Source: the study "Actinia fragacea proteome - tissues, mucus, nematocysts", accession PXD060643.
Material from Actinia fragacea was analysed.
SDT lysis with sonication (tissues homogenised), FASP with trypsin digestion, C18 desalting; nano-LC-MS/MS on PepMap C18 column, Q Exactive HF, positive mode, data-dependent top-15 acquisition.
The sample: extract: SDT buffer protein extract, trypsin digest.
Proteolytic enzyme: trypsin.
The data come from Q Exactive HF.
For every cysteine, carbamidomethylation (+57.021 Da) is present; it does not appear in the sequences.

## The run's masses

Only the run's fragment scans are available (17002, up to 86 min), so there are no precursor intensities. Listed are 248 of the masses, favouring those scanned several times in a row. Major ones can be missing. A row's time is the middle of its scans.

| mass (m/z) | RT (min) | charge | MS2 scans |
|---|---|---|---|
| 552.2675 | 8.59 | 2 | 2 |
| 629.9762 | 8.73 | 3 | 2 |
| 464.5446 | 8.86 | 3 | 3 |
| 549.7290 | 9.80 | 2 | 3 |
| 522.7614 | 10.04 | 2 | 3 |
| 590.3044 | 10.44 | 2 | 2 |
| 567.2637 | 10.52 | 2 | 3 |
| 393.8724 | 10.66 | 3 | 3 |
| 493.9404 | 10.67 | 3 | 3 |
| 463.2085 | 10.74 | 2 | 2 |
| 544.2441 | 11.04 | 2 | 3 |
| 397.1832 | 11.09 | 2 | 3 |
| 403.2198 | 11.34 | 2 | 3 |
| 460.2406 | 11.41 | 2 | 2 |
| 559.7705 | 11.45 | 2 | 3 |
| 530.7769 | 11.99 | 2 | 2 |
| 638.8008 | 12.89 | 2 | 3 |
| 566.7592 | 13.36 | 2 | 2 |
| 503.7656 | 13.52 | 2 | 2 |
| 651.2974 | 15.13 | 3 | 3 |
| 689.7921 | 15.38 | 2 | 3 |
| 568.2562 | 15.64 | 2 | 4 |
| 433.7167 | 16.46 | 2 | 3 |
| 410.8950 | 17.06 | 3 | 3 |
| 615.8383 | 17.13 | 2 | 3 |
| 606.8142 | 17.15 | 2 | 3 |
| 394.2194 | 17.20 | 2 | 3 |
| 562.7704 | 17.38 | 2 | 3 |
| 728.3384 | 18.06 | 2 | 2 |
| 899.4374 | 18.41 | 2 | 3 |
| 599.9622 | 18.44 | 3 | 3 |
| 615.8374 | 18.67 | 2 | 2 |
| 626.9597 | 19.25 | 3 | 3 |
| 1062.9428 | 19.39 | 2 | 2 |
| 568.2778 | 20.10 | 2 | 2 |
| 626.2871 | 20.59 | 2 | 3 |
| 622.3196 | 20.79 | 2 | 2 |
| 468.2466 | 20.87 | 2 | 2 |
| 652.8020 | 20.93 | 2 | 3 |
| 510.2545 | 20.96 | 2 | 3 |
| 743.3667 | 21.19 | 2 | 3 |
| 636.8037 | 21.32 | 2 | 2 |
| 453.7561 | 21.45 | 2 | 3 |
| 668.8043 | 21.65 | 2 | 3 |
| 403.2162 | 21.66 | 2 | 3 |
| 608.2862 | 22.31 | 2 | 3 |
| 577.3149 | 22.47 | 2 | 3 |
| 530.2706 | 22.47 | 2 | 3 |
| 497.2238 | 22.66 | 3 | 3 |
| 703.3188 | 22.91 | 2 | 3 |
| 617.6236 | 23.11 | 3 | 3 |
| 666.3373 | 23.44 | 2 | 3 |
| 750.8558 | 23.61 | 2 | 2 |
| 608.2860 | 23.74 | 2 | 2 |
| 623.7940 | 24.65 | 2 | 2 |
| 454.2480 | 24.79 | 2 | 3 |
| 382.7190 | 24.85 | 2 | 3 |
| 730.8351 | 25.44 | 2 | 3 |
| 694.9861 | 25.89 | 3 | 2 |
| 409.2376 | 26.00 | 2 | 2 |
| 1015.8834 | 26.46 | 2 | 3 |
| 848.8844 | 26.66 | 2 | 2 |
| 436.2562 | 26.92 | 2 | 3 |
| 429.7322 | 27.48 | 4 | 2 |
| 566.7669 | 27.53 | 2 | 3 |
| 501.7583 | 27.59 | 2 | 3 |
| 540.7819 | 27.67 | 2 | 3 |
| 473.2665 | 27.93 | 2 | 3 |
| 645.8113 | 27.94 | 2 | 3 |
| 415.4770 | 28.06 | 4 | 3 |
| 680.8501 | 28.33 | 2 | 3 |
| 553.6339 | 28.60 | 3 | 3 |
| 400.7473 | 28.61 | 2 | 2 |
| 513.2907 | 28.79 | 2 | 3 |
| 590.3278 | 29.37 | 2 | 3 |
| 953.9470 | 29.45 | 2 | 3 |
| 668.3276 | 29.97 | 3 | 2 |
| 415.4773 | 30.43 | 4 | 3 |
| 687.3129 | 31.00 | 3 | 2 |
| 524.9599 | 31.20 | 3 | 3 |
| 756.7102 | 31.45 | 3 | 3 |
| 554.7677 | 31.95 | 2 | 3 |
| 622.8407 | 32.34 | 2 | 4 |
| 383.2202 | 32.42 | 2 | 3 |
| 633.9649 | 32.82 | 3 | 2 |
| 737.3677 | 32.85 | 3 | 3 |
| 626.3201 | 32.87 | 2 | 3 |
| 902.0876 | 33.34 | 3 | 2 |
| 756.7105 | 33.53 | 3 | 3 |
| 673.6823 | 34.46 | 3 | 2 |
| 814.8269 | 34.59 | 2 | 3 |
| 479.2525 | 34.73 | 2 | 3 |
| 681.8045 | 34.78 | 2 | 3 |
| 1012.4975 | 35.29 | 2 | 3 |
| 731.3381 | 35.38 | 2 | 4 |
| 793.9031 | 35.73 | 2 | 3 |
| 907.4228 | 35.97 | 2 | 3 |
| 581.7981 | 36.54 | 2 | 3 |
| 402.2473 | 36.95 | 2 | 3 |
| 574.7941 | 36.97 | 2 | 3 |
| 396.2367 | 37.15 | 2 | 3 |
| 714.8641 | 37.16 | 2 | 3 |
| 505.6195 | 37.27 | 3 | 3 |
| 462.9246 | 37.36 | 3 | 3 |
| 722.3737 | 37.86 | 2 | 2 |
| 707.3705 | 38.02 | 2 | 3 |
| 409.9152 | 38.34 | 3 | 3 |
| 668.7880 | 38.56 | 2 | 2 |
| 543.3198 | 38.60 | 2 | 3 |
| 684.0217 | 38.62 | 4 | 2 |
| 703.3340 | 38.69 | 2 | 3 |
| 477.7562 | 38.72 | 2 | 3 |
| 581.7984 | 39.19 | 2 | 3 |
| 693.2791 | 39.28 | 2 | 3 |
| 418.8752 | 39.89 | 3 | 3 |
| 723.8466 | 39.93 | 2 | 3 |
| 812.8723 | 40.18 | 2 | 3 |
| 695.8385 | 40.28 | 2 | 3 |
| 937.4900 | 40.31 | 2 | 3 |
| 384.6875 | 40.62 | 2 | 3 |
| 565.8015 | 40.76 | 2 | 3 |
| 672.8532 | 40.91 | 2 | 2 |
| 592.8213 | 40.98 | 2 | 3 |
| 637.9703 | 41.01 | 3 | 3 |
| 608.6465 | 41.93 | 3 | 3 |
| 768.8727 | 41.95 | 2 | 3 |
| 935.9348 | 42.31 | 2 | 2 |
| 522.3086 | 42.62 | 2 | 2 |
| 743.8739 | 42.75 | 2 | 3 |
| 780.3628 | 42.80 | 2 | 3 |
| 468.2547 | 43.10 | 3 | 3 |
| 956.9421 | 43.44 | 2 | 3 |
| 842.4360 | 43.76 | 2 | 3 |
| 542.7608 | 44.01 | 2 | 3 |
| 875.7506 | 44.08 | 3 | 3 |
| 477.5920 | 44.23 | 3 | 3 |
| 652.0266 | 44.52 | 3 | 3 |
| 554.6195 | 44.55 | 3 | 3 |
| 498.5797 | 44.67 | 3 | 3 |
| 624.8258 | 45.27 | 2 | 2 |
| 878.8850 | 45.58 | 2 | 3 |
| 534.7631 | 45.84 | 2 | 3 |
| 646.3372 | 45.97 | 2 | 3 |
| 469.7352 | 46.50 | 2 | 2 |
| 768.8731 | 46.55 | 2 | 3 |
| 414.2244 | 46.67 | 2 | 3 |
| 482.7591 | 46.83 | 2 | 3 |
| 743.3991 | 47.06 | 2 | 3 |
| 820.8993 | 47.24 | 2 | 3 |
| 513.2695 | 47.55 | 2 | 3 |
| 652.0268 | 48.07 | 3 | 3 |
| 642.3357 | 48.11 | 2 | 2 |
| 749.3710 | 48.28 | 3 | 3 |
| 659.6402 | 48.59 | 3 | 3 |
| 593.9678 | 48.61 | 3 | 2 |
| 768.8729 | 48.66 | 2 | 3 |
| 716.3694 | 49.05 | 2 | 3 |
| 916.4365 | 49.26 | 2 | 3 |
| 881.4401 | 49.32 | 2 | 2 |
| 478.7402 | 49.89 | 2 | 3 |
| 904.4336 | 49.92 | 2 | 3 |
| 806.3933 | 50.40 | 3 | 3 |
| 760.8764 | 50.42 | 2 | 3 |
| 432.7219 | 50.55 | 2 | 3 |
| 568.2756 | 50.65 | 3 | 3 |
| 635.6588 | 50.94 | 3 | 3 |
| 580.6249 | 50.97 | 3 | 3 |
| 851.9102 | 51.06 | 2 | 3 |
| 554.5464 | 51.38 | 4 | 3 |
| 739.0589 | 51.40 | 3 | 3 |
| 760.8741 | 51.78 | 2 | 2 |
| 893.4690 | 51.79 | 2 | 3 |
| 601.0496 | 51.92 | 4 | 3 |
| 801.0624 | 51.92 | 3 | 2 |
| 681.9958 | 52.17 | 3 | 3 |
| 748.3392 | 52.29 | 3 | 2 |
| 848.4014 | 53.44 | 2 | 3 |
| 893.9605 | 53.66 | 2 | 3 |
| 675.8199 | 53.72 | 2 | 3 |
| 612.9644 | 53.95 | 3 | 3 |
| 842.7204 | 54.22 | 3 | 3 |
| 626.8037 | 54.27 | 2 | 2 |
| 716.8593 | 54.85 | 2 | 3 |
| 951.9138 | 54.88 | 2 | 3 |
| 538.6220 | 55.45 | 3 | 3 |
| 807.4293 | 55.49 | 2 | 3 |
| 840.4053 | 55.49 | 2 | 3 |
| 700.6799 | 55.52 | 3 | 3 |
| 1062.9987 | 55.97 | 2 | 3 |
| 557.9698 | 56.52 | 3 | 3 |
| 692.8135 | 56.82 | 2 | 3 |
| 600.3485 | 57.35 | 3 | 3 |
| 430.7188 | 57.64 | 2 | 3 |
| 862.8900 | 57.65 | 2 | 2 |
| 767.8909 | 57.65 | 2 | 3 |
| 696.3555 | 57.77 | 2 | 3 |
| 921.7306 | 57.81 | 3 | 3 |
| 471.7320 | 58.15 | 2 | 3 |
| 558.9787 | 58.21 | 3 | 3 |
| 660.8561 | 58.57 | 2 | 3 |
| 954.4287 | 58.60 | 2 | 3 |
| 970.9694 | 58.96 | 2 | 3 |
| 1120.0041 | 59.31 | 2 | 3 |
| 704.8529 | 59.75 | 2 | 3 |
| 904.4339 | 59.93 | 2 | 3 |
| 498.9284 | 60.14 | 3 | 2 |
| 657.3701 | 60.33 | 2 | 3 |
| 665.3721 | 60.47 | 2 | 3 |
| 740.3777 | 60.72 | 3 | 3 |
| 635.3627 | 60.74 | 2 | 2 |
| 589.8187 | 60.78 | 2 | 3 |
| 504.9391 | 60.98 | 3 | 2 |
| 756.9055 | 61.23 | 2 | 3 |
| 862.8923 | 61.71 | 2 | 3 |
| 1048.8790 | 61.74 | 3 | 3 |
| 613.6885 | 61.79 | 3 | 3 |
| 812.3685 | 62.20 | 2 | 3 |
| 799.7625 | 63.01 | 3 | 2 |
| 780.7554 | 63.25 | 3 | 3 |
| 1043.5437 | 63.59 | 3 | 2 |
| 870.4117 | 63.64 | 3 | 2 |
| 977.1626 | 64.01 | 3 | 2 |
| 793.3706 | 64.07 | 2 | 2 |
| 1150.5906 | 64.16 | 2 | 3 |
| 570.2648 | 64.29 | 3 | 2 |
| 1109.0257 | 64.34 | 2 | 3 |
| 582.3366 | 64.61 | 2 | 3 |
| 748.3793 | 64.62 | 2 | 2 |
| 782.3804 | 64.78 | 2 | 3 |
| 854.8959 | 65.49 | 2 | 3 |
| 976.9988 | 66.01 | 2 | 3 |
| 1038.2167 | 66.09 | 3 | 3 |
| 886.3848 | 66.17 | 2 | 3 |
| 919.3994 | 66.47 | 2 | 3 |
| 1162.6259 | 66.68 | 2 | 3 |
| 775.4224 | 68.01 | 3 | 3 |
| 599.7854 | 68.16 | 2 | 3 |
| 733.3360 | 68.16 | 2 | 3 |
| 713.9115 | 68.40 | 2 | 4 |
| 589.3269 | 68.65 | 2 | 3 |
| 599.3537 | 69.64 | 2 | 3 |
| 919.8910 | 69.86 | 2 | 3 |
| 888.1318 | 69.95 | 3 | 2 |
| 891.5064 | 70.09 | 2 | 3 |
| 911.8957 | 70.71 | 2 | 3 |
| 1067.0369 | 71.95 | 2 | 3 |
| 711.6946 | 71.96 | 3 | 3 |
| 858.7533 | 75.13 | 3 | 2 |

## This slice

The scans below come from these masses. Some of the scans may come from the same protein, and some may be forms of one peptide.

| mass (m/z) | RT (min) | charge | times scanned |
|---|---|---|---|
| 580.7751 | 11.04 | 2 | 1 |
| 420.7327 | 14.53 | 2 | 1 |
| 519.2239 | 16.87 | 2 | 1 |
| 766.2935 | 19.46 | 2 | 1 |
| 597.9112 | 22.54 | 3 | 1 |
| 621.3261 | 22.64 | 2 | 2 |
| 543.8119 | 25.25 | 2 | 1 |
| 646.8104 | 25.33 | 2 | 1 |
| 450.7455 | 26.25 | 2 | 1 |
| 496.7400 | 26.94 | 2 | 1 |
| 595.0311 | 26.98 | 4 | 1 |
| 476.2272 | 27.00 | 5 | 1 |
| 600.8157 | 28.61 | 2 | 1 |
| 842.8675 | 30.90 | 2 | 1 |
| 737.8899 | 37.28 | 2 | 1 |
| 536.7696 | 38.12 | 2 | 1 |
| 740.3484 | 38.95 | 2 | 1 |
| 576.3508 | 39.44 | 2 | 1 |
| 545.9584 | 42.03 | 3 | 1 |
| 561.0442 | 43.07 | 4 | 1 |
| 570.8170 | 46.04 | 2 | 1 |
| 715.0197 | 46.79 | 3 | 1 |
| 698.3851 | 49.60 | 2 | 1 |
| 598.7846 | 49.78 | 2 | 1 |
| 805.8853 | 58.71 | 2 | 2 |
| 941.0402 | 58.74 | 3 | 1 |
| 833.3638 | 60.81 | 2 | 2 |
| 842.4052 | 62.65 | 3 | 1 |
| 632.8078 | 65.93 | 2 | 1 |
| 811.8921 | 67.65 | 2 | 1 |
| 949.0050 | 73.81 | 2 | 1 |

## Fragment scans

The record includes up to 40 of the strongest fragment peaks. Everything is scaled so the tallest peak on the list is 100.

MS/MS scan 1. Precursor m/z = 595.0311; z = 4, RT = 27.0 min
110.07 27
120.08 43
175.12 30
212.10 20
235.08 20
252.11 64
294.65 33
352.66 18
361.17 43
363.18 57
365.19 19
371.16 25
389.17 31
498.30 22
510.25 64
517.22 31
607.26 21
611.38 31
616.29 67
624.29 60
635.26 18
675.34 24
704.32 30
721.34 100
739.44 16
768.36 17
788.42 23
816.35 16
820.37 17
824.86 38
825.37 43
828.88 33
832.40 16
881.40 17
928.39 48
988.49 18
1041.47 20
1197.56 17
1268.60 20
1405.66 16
Fragment ions:
110.07,H immonium
120.08,F immonium
175.12,y1
212.10,internal PN
235.08,b2-NH3
252.11,b2
352.66,y6-NH3 2+
361.17,y6 2+
363.18,y3
365.19,b7 2+
371.16,b3-H2O
389.17,b3
510.25,y4
517.22,b5
607.26,y5-NH3
616.29,b6
624.29,y5
704.32,y6-NH3
721.34,y6
816.35,y14-NH3 2+
820.37,b15-NH3 2+
824.86,y14 2+
825.37,y14 2+ 13C
828.88,b15 2+
881.40,y15 2+
Rank 1: NHHAGVICERPGVNDPNFGMR (confidence 0.99)

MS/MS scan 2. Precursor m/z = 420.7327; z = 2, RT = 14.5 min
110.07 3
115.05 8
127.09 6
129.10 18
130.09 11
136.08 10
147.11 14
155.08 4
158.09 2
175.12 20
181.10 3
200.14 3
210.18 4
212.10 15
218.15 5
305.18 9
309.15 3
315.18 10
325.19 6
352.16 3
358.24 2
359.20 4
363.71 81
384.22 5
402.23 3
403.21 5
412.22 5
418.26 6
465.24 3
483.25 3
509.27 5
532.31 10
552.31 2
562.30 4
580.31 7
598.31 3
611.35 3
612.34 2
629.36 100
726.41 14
Fragment ions:
115.05,b2
127.09,internal GP-CO
129.10,y1-H2O
130.09,y1-NH3
147.11,y1
155.08,internal GP
200.14,y2-H2O
212.10,b3
218.15,y2
305.18,y3
309.15,b4
315.18,y6 2+
325.19,internal PNL
363.71,y7 2+
412.22,parent-NH3 2+
418.26,y4
483.25,internal PNLSA
509.27,internal PPNLS
532.31,y5
580.31,internal PPNLSA
611.35,y6-H2O
612.34,y6-NH3
629.36,y6
726.41,y7
Rank 1: GGPPNLSAK (confidence 0.99)

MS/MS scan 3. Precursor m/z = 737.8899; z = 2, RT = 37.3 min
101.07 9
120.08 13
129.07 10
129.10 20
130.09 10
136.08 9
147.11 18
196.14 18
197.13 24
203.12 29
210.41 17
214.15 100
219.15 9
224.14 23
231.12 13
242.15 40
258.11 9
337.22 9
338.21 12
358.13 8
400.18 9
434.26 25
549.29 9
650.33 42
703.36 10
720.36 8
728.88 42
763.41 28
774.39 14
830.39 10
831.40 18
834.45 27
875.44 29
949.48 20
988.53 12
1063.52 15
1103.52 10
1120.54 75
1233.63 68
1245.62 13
Fragment ions:
101.07,a1
129.10,y1-H2O
130.09,y1-NH3
147.11,y1
214.15,a2
224.14,b2-H2O
242.15,b2
337.22,b3-H2O
338.21,b3-NH3
358.13,internal GNDA
400.18,internal IGND
434.26,y4
549.29,y5
650.33,y6
728.88,parent-H2O 2+
763.41,y7
834.45,y8
949.48,y9
1063.52,y10
1103.52,y11-NH3
1120.54,y11
1233.63,y12
Rank 1: QIIGNDAITDSTVK (confidence 0.50); alternatively QILGNDAITDSTVK (confidence 0.50)

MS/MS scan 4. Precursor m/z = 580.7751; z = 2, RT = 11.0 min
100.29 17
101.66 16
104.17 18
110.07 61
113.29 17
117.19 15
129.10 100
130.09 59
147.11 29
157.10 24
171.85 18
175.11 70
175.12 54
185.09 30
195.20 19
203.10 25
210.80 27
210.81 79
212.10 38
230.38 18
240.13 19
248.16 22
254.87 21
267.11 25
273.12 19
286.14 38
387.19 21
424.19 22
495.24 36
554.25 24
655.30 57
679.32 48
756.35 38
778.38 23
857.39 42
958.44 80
Fragment ions:
175.11,a2
175.12,y1
185.09,b2-H2O
203.10,b2
273.12,y2-NH3
286.14,b3-H2O
387.19,b4-H2O
554.25,y4
655.30,y5
756.35,y6
857.39,y7
958.44,y8
Rank 1: TTTTTTTYDR (confidence 0.99)

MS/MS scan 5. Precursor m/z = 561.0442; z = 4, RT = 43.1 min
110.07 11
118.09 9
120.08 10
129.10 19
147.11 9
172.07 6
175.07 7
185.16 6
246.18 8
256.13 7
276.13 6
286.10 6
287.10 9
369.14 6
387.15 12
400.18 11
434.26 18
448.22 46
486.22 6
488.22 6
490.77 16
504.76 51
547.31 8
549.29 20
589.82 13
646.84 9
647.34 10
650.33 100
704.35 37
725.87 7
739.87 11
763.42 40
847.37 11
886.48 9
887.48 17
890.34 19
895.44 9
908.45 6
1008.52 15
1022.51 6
Fragment ions:
110.07,H immonium
120.08,F immonium
129.10,y1-H2O
147.11,y1
172.07,internal GN
246.18,y2
276.13,internal FQ
287.10,internal GND
400.18,internal IGND
434.26,y4
448.22,b8 2+
504.76,b9 2+
549.29,y5
589.82,b11 2+
646.84,b12 2+
647.34,b12 2+ 13C
650.33,y6
704.35,b13 2+
739.87,b14 2+
763.42,y7
895.44,b8
1008.52,b9
Rank 1: KADAPHFQIIGNDAITDSTVK (confidence 0.99)

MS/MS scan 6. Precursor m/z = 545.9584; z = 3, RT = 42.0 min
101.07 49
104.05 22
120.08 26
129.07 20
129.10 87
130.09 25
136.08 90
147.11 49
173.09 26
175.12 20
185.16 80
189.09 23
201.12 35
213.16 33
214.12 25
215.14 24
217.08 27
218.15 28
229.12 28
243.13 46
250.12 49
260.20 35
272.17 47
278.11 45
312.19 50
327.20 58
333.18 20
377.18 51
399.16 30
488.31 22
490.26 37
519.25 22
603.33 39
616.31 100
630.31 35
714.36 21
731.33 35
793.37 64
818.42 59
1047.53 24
Fragment ions: no ion series assigned
Rank 1: unassigned

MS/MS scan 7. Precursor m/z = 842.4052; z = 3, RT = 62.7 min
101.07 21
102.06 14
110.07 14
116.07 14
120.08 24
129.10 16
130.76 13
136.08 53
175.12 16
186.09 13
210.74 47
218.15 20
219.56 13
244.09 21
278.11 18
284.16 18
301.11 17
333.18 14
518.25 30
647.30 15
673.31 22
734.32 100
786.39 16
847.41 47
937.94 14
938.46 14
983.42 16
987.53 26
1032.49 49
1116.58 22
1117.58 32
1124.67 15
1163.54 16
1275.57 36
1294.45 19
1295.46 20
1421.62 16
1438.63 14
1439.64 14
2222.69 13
Fragment ions:
101.07,Q immonium
102.06,E immonium
129.10,y1-H2O
136.08,Y immonium
186.09,internal GQ
218.15,y2
244.09,internal QD
278.11,internal YN
301.11,internal NEG
333.18,y3
518.25,y5
647.30,y6
673.31,b6
734.32,y7
786.39,b7
847.41,y8
1032.49,y10
1275.57,y12
1421.62,y13-NH3
1438.63,y13
1439.64,y13 13C
Rank 1: STQQDLLTSIYNEGQISEANDAK (confidence 0.99)

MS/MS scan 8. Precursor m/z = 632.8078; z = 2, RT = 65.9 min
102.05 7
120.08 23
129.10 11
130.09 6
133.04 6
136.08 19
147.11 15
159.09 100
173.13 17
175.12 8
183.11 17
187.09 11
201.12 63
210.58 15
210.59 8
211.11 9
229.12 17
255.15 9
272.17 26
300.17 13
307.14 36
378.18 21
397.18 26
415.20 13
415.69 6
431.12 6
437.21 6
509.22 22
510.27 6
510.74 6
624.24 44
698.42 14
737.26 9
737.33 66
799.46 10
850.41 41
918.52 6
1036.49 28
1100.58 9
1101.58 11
Fragment ions:
102.05,a1
129.10,y1-H2O
130.09,y1-NH3
133.04,C(cam) immonium
147.11,y1
159.09,W immonium
201.12,a2
211.11,b2-H2O
229.12,b2
272.17,internal WL-CO
300.17,internal WL
307.14,y2
378.18,y3
397.18,b3-H2O
415.20,b3
509.22,y4
510.27,b4-H2O
624.24,y5
737.33,y6
850.41,y7
1036.49,y8
Rank 1: EVWLLDMACK (confidence 0.99)

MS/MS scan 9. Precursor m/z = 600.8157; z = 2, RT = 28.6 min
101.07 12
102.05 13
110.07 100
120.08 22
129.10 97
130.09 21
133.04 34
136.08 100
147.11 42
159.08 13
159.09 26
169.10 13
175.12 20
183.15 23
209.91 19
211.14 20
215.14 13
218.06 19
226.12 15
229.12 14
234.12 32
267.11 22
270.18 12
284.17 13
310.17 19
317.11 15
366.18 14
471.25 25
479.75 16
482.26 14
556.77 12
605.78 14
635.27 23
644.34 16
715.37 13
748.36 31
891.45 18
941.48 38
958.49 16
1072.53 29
Fragment ions:
120.08,F immonium
129.10,y1-H2O
130.09,y1-NH3
136.08,Y immonium
147.11,y1
169.10,b2-NH3
310.17,y2
482.26,y4
891.45,b9
1072.53,y10
Rank 1: KGFDSAITAYK (confidence 0.85)

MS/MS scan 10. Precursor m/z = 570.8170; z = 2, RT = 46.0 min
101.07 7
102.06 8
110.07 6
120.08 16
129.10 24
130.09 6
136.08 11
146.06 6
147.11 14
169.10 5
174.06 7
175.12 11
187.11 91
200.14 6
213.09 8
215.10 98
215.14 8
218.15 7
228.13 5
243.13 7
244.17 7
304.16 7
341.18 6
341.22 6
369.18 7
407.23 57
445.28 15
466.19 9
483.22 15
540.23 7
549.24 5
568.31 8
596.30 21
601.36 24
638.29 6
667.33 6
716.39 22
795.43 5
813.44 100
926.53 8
Fragment ions:
129.10,y1-H2O
130.09,y1-NH3
147.11,y1
187.11,a2
200.14,y2-H2O
213.09,internal PD
215.10,b2
218.15,y2
228.13,internal NI
369.18,internal PDGV
407.23,y8 2+
445.28,y4
483.22,internal PDGVN
596.30,internal PDGVNI
601.36,y6
716.39,y7
795.43,y8-H2O
813.44,y8
926.53,y9
Rank 1: DVLPDGVNIAK (confidence 0.99)

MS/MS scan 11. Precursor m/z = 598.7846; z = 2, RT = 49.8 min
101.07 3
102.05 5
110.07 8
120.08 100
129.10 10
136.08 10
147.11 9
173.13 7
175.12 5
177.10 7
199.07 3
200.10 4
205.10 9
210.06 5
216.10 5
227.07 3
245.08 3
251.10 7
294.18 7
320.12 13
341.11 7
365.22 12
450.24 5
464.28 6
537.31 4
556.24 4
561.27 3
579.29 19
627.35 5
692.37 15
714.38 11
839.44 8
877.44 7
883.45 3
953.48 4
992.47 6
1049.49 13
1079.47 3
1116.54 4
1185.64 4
Fragment ions:
120.08,F immonium
129.10,y1-H2O
136.08,Y immonium
147.11,y1
177.10,a2
205.10,b2
251.10,internal YS
294.18,y2
320.12,b3
365.22,y3
464.28,y4
627.35,y5
714.38,y6
877.44,y7
992.47,y8
1049.49,y9
Rank 1: FGDYSYVAFK (confidence 0.99)

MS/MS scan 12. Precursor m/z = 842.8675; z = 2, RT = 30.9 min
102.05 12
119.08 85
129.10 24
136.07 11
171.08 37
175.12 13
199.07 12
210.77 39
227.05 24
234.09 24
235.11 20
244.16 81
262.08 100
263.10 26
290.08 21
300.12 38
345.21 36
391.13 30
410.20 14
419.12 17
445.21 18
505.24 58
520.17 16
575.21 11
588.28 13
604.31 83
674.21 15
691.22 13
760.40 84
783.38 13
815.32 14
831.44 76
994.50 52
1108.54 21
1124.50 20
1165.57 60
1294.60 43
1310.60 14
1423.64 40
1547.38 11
Fragment ions:
102.05,E immonium
129.10,y1-H2O
136.07,Y immonium
234.09,a2
235.11,internal YA
244.16,y2
262.08,b2
290.08,internal CE
345.21,y3
391.13,b3
419.12,internal CEE
505.24,y4
520.17,b4
604.31,y5
674.21,b6-NH3
760.40,y7
831.44,y8
994.50,y9
1108.54,y10
1165.57,y11
1294.60,y12
1423.64,y13
Rank 1: TCEEGNYAGVVCTPK (confidence 0.99)

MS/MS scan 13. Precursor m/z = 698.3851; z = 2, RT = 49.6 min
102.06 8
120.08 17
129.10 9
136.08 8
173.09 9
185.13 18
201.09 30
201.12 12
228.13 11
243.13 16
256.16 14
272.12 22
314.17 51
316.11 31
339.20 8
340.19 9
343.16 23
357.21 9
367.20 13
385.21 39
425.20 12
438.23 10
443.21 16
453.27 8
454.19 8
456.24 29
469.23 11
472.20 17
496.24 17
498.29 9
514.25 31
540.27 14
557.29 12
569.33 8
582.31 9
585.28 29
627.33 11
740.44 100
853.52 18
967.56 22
Fragment ions:
102.06,E immonium
173.09,a2
201.09,b2
316.11,b3
343.16,internal DLN
456.24,internal DLNL
472.20,internal EDLN
740.44,y7
853.52,y8
967.56,y9
Rank 1: AEDLNLPNAVIAR (confidence 0.90)

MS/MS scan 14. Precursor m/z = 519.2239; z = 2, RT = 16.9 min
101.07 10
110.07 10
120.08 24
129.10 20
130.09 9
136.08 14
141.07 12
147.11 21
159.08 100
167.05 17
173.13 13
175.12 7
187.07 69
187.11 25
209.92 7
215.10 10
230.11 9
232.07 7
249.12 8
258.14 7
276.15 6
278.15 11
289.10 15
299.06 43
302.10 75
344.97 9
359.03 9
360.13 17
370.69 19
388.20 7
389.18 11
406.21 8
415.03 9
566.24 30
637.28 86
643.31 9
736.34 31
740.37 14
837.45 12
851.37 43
Fragment ions:
101.07,Q immonium
129.10,y1-H2O
130.09,y1-NH3
147.11,y1
159.08,a2
187.07,b2
187.11,internal DV-CO
215.10,internal DV
232.07,internal AC
278.15,y2
289.10,internal CQ
302.10,b3
360.13,internal ACQ
388.20,y3-H2O
389.18,y3-NH3
406.21,y3
566.24,y4
637.28,y5
736.34,y6
851.37,y7
Rank 1: DADVACQMK (confidence 0.99)

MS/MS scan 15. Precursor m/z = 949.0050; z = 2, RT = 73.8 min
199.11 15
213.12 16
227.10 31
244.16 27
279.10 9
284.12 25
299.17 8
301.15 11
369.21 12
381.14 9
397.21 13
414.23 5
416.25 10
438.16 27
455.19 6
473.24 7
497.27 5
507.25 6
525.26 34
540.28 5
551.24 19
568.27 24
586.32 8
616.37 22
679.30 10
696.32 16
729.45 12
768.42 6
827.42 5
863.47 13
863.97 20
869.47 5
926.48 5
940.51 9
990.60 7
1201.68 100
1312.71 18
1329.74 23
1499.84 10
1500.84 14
Fragment ions:
199.11,internal PE-CO
227.10,internal PE
244.16,y2
284.12,internal PEG
299.17,internal GLQ
381.14,b4-NH3
397.21,internal PEGL
416.25,y4
438.16,b5-NH3
455.19,b5
473.24,internal PDFL
525.26,internal PEGLQ
540.28,a6
551.24,b6-NH3
568.27,b6
586.32,internal PDFLI
616.37,y6
679.30,b7-NH3
696.32,b7
729.45,y7
863.47,y16 2+
863.97,y16 2+ 13C
1201.68,y11
1312.71,y12-NH3
1329.74,y12
1499.84,y14
1500.84,y14 13C
Rank 1: GNPEGLQPDFLISLTAPK (confidence 0.98)

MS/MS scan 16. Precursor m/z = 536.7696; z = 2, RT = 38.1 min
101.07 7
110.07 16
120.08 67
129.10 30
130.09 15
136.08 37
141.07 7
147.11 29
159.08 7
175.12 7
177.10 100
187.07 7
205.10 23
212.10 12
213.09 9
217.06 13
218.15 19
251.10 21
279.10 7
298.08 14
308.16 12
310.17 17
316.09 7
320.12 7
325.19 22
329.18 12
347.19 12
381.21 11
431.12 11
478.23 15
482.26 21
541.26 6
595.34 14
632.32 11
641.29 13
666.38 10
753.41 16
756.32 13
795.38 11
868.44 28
Relative to scan 9, this peptide measures about 128.09 Da lighter. The peaks in common include scan 9's y1, y2 and y4.
Fragment ions:
120.08,F immonium
129.10,y1-H2O
130.09,y1-NH3
136.08,Y immonium
141.07,internal SA-H2O
147.11,y1
159.08,internal SA
177.10,a2
205.10,b2
310.17,y2
320.12,b3
381.21,y3
482.26,y4
595.34,y5
666.38,y6
753.41,y7
868.44,y8
Rank 1: GFDSAITAYK (confidence 0.99)

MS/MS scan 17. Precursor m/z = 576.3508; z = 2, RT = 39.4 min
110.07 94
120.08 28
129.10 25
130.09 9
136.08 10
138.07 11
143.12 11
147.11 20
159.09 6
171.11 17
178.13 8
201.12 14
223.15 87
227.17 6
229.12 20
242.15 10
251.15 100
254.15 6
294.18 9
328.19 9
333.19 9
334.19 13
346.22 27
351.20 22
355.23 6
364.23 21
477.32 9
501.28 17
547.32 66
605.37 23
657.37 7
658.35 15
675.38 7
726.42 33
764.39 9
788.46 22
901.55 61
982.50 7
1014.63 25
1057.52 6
Fragment ions:
110.07,H immonium
120.08,F immonium
129.10,y1-H2O
130.09,y1-NH3
147.11,y1
223.15,a2
227.17,internal LI
242.15,internal IQ
251.15,b2
254.15,internal PVG
294.18,y2
333.19,y3-H2O
346.22,b3-H2O
351.20,y3
355.23,internal IIQ
364.23,b3
477.32,b4
547.32,y5
605.37,b5
658.35,y6-NH3
675.38,y6
788.46,y7
901.55,y8
1014.63,y9
Rank 1: HLIIQPVGFK (confidence 0.75)

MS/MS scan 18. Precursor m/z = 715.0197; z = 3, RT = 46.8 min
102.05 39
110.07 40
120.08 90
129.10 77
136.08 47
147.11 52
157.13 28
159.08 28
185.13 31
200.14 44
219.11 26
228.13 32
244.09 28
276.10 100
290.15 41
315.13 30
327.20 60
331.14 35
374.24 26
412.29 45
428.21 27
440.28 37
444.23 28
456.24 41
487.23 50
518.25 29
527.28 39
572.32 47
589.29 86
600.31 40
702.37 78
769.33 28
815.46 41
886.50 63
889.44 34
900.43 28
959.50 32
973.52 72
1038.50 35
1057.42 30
Fragment ions:
102.05,a1
110.07,H immonium
129.10,y1-H2O
147.11,y1
200.14,y2-H2O
518.25,y5
589.29,y6
702.37,y7
769.33,b8
815.46,y8
886.50,y9
973.52,y10
1057.42,b11
Rank 1: EMHATAGASSNLSALLANDAAK (confidence 0.90)

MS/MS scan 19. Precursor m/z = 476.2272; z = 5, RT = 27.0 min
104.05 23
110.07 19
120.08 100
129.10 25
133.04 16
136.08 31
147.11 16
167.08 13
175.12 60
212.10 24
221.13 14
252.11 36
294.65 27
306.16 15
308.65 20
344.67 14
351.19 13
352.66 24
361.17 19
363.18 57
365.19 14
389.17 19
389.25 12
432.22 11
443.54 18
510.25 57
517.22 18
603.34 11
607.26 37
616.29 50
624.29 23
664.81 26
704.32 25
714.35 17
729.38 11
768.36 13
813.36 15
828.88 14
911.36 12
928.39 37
The same neutral mass as scan 1, in a different charge state and at about the same time. Recurring here: scan 1's b6, b7 2+, b15 2+, y1, y3, y4, y5 and y6 2+.
Fragment ions:
104.05,M immonium
110.07,H immonium
120.08,F immonium
133.04,C(cam) immonium
175.12,y1
212.10,internal PN
252.11,b2
306.16,y2
308.65,b6 2+
352.66,y6-NH3 2+
361.17,y6 2+
363.18,y3
365.19,b7 2+
389.17,b3
443.54,b12 3+
510.25,y4
517.22,b5
607.26,y5-NH3
616.29,b6
624.29,y5
664.81,b12 2+
704.32,y6-NH3
714.35,b13 2+
729.38,b7
828.88,b15 2+
Rank 1: NHHAGVICERPGVNDPNFGMR (confidence 0.99)

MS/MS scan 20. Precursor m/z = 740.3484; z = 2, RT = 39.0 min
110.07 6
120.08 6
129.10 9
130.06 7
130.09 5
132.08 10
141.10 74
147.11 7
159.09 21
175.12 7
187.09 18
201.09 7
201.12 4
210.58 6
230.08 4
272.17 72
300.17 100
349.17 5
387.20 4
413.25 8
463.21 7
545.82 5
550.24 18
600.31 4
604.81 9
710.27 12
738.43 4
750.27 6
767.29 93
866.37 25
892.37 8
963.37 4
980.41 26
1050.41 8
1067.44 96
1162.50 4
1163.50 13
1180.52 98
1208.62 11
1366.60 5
Fragment ions:
129.10,y1-H2O
130.09,y1-NH3
147.11,y1
159.09,W immonium
201.12,internal LS
272.17,a2
300.17,b2
349.17,y3
387.20,internal WLS
413.25,b3
463.21,y4
550.24,y5
710.27,y6
750.27,y7-NH3
767.29,y7
866.37,y8
963.37,y9-NH3
980.41,y9
1050.41,y10-NH3
1067.44,y10
1162.50,y11-H2O
1163.50,y11-NH3
1180.52,y11
1366.60,y12
Rank 1: IWLSNVGCSNSDK (confidence 0.99)

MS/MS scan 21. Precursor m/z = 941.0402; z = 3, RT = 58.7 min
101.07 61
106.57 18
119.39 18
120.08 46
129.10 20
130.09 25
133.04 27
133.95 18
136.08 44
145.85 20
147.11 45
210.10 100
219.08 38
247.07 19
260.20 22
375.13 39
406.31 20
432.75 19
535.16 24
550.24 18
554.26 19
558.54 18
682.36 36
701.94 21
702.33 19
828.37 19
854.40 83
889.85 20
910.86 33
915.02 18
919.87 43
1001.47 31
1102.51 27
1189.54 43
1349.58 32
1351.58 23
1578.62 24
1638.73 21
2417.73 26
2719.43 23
Fragment ions:
101.07,Q immonium
120.08,F immonium
129.10,y1-H2O
130.09,y1-NH3
133.04,C(cam) immonium
136.08,Y immonium
147.11,y1
219.08,a2
247.07,b2
260.20,y2
375.13,b3
535.16,b4
682.36,y5
854.40,y7
889.85,y15-NH3 2+
1001.47,y8
1102.51,y9
1189.54,y10
1349.58,y11
Rank 1: DMQCTEFNQCGTCSTFGDCYVIK (confidence 0.99)

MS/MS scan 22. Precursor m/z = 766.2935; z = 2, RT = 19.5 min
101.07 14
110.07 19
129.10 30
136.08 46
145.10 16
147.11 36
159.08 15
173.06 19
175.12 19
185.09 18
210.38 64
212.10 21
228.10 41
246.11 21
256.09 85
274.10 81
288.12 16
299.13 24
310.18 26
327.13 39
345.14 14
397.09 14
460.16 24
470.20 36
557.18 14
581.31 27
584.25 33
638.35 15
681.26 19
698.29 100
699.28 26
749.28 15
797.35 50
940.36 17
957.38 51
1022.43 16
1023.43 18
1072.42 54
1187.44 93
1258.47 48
Fragment ions:
129.10,y1-H2O
136.08,Y immonium
147.11,y1
159.08,internal GT
173.06,b2
246.11,a3
256.09,b3-H2O
274.10,b3
288.12,internal TAD
310.18,y2
327.13,b4-H2O
345.14,b4
460.16,b5
470.20,y3
557.18,b6-H2O
584.25,y4
681.26,y5-NH3
698.29,y5
797.35,y6
940.36,y7-NH3
957.38,y7
1072.42,y8
1187.44,y9
1258.47,y10
Rank 1: DGTADDCVNNCYK (confidence 0.99)

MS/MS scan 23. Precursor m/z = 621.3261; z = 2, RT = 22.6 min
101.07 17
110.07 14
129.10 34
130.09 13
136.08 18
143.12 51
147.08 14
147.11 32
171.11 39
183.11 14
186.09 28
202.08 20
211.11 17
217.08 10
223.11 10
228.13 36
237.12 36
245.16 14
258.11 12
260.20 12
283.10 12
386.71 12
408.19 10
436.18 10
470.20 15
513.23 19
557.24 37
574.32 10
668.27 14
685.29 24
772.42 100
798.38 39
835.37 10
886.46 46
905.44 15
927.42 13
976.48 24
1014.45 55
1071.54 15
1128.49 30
Fragment ions:
101.07,Q immonium
129.10,y1-H2O
130.09,y1-NH3
143.12,a2
147.11,y1
171.11,b2
228.13,b3
260.20,y2
386.71,y7 2+
513.23,internal PTNAE
574.32,y5
772.42,y7
886.46,y8
1071.54,y10
Rank 1: GLGQNPTNAEIK (confidence 0.99)

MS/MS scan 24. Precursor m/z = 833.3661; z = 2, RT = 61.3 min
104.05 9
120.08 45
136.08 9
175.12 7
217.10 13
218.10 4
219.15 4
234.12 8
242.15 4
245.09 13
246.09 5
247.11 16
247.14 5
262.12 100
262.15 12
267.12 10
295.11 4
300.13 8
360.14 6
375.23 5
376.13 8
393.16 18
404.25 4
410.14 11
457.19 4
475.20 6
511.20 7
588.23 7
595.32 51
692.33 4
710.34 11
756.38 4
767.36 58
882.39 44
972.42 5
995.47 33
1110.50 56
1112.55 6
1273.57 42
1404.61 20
Fragment ions: no ion series assigned
Rank 1: none found

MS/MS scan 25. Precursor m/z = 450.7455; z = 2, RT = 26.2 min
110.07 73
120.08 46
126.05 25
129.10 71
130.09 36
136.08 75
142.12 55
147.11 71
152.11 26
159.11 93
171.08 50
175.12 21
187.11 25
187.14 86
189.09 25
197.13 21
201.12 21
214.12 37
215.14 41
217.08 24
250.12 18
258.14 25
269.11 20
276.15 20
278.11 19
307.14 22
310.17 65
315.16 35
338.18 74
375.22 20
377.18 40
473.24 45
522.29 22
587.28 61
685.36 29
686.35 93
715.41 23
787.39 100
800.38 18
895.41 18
Fragment ions:
129.10,y1-H2O
130.09,y1-NH3
136.08,Y immonium
147.11,y1
187.14,a2
197.13,b2-H2O
201.12,internal TV
214.12,internal VN
215.14,b2
250.12,internal NY-CO
278.11,internal NY
310.17,y2
315.16,internal TVN
377.18,internal VNY
473.24,y3
587.28,y4
686.35,y5
787.39,y6
Rank 1: LTVNYYK (confidence 0.99)

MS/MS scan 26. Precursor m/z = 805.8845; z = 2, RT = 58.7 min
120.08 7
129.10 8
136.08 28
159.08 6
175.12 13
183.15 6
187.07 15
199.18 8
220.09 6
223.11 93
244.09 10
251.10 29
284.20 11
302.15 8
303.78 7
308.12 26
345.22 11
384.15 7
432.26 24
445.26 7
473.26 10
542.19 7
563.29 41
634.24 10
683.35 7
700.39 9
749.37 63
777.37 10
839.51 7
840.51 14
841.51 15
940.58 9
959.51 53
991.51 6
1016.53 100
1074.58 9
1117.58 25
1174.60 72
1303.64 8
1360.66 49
Fragment ions:
136.08,Y immonium
159.08,internal GT
175.12,y1
187.07,internal GE
223.11,a2
244.09,internal GEG
251.10,b2
308.12,b3
345.22,y3
432.26,y4
563.29,y5
634.24,b7-H2O
749.37,y6
959.51,y8
1016.53,y9
1117.58,y10
1174.60,y11
1303.64,y12
1360.66,y13
Rank 1: SYGEGTGPIWMSGLR (confidence 0.99)

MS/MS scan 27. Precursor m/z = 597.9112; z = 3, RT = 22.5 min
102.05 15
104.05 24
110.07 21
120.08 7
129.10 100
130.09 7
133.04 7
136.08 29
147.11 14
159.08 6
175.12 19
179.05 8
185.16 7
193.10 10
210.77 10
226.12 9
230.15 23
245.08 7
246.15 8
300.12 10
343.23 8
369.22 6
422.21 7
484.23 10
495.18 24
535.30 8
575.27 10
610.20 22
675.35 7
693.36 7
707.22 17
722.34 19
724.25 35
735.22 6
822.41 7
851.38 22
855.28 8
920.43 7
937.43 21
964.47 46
Fragment ions: no ion series assigned
Rank 1: no reliable match

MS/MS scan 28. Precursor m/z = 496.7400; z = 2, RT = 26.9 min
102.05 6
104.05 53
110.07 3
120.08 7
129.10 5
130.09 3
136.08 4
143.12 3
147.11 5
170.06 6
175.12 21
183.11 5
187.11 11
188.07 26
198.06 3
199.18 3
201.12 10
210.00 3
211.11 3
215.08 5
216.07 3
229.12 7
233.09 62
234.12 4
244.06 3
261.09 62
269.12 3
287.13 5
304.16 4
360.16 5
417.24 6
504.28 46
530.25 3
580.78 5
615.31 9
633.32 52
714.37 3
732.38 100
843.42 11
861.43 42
Fragment ions:
102.05,a1
104.05,M immonium
129.10,y1-H2O
130.09,y1-NH3
147.11,y1
201.12,internal VE-CO
211.11,internal VE-H2O
229.12,internal VE
233.09,a2
261.09,b2
360.16,b3
504.28,y4
615.31,y5-H2O
633.32,y5
714.37,y6-H2O
732.38,y6
Rank 1: EMVEM(ox)PLK (confidence 0.15); alternatively MEDDQKVK (confidence 0.10); alternatively MEVEM(ox)PLK (confidence 0.05)

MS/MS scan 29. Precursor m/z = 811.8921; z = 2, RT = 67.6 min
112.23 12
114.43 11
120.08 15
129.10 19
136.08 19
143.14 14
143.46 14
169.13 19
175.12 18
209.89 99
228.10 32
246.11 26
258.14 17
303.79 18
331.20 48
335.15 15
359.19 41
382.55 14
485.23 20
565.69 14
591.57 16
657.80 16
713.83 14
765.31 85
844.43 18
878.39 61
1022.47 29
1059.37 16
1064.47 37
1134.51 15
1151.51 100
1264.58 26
Fragment ions:
175.12,y1
228.10,b3-H2O
246.11,b3
258.14,internal SGL
331.20,a4
335.15,y2
359.19,b4
765.31,y6
878.39,y7
1064.47,y8
1151.51,y9
1264.58,y10
Rank 1: TSGLISWLGNMQCR (confidence 0.99)

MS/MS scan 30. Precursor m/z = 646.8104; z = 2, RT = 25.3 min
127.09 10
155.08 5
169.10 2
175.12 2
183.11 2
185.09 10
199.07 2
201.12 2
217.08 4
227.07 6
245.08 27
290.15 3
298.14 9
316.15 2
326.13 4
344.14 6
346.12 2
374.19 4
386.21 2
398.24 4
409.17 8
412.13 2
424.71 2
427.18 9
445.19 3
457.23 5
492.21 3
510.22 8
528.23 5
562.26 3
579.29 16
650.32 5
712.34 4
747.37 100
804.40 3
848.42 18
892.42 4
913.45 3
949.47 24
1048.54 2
Fragment ions:
169.10,internal PA
175.12,y1
183.11,internal VT-H2O
201.12,internal VT
217.08,a2
227.07,b2-H2O
245.08,b2
316.15,a3
326.13,b3-H2O
344.14,b3
374.19,y7 2+
424.71,y8 2+
427.18,b4-H2O
445.19,b4
528.23,b5-H2O
562.26,y5-NH3
579.29,y5
650.32,y6
747.37,y7
848.42,y8
949.47,y9
1048.54,y10
Rank 1: EDVTTPAPYSGR (confidence 0.99)

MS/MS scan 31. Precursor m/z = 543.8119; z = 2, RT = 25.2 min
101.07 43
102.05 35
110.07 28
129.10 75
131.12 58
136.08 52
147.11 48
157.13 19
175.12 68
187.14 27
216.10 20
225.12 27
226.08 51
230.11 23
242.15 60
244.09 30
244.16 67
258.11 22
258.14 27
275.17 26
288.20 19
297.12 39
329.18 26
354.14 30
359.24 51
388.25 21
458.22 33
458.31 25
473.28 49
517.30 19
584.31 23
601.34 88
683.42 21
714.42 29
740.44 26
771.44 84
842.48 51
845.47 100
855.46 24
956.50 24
Fragment ions:
101.07,Q immonium
102.05,E immonium
129.10,y1-H2O
147.11,y1
225.12,b2-NH3
242.15,b2
258.14,y2-NH3
275.17,y2
329.18,b3
388.25,y3
458.22,internal SLQE
517.30,y4
845.47,y7
956.50,y8-NH3
Rank 1: IQSLQEIQK (confidence 0.99)

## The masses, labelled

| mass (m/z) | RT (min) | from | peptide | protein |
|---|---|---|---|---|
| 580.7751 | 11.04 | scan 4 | TTTTTTTYDR | Sorbin and SH3 domain-containing protein 1 homolog isoform X1 (A0A6P8IXZ5) |
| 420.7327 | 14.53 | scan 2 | GGPPNLSAK | Deleted in malignant brain tumors 1 protein-like (A0A6P8IHA4) |
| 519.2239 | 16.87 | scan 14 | DADVACQMK | Deleted in malignant brain tumors 1 protein-like (A0A6P8IHA4) |
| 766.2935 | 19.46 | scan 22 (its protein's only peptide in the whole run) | DGTADDCVNNCYK | Uncharacterized protein LOC116288606 (A0A6P8H717) (rests on one peptide) |
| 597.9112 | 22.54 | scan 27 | unlabelled | - |
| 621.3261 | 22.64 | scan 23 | GLGQNPTNAEIK | Myosin-2 essential light chain-like (A0A6P8IXX1) |
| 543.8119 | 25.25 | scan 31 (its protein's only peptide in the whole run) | IQSLQEIQK | GRB10-interacting GYF protein 2-like isoform X1 (A0A6P8IWM8) (rests on one peptide) |
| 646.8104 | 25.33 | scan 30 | EDVTTPAPYSGR | Deleted in malignant brain tumors 1 protein-like (A0A6P8IHA4) |
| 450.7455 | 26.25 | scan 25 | LTVNYYK | a variant or close relative of Deleted in malignant brain tumors 1 protein-like (A0A6P8IHA4) |
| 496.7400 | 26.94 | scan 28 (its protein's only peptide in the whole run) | EMVEM(ox)PLK (only a guess) | non-chaperonin molecular chaperone ATPase (A0A6P8HDS6), if the peptide is right (rests on one peptide) |
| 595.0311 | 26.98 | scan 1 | NHHAGVICERPGVNDPNFGMR | Deleted in malignant brain tumors 1 protein-like (A0A6P8IHA4) |
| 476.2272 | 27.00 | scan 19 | NHHAGVICERPGVNDPNFGMR | Deleted in malignant brain tumors 1 protein-like (A0A6P8IHA4) |
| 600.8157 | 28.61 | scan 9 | KGFDSAITAYK | Deleted in malignant brain tumors 1 protein-like (A0A6P8IHA4) |
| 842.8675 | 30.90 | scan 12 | TCEEGNYAGVVCTPK | a variant or close relative of Deleted in malignant brain tumors 1 protein-like (A0A6P8IHA4) |
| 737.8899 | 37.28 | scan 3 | QIIGNDAITDSTVK (I or L uncertain) | Deleted in malignant brain tumors 1 protein-like (A0A6P8IHA4) |
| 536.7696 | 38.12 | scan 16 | GFDSAITAYK | Deleted in malignant brain tumors 1 protein-like (A0A6P8IHA4) |
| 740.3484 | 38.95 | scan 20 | IWLSNVGCSNSDK | Deleted in malignant brain tumors 1 protein-like (A0A6P8IHA4) |
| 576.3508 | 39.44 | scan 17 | HLIIQPVGFK (uncertain) | - |
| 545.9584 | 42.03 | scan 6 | unlabelled | - |
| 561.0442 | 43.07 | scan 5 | KADAPHFQIIGNDAITDSTVK | a variant or close relative of Deleted in malignant brain tumors 1 protein-like (A0A6P8IHA4) |
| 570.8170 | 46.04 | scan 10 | DVLPDGVNIAK | DNA polymerase epsilon subunit 3 (A0A6P8IX46) |
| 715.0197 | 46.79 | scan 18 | EMHATAGASSNLSALLANDAAK | Sorbin and SH3 domain-containing protein 1 homolog isoform X1 (A0A6P8IXZ5) |
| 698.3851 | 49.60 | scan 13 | AEDLNLPNAVIAR | DNA polymerase epsilon subunit 3 (A0A6P8IX46) |
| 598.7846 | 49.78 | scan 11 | FGDYSYVAFK | a variant or close relative of Deleted in malignant brain tumors 1 protein-like (A0A6P8IHA4) |
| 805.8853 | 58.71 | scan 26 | SYGEGTGPIWMSGLR | Deleted in malignant brain tumors 1 protein-like (A0A6P8IHA4) |
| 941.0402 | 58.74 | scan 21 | DMQCTEFNQCGTCSTFGDCYVIK | cathepsin X (A0A6P8I3A7) |
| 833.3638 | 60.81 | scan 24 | unlabelled | - |
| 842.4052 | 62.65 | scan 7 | STQQDLLTSIYNEGQISEANDAK | ATP synthase subunit alpha (A0A6P8ICY6) |
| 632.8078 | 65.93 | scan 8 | EVWLLDMACK | Deleted in malignant brain tumors 1 protein-like (A0A6P8IHA4) |
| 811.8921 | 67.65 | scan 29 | TSGLISWLGNMQCR | a variant or close relative of Deleted in malignant brain tumors 1 protein-like (A0A6P8IHA4) |
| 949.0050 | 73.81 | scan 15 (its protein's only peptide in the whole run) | GNPEGLQPDFLISLTAPK | NAD(P)H-hydrate epimerase (A0A6P8H803) (rests on one peptide) |

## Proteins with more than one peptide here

- Scans 1, 2, 3, 5, 8, 9, 11, 12, 14, 16, 19, 20, 25, 26, 29 and 30: 15 peptides of Deleted in malignant brain tumors 1 protein-like (LOC116301324, A0A6P8IHA4, Actinia tenebrosa) or of its close relatives.
- Scans 4 and 18: 2 peptides of Sorbin and SH3 domain-containing protein 1 homolog isoform X1 (LOC116305057, A0A6P8IXZ5, Actinia tenebrosa). These scans cover residues 333-354 and 797-806 of its 923 residues.
- Scans 10 and 13: 2 peptides of DNA polymerase epsilon subunit 3 (LOC116304953, A0A6P8IX46, Actinia tenebrosa). These scans cover residues 5-17 and 21-31 of its 146 residues.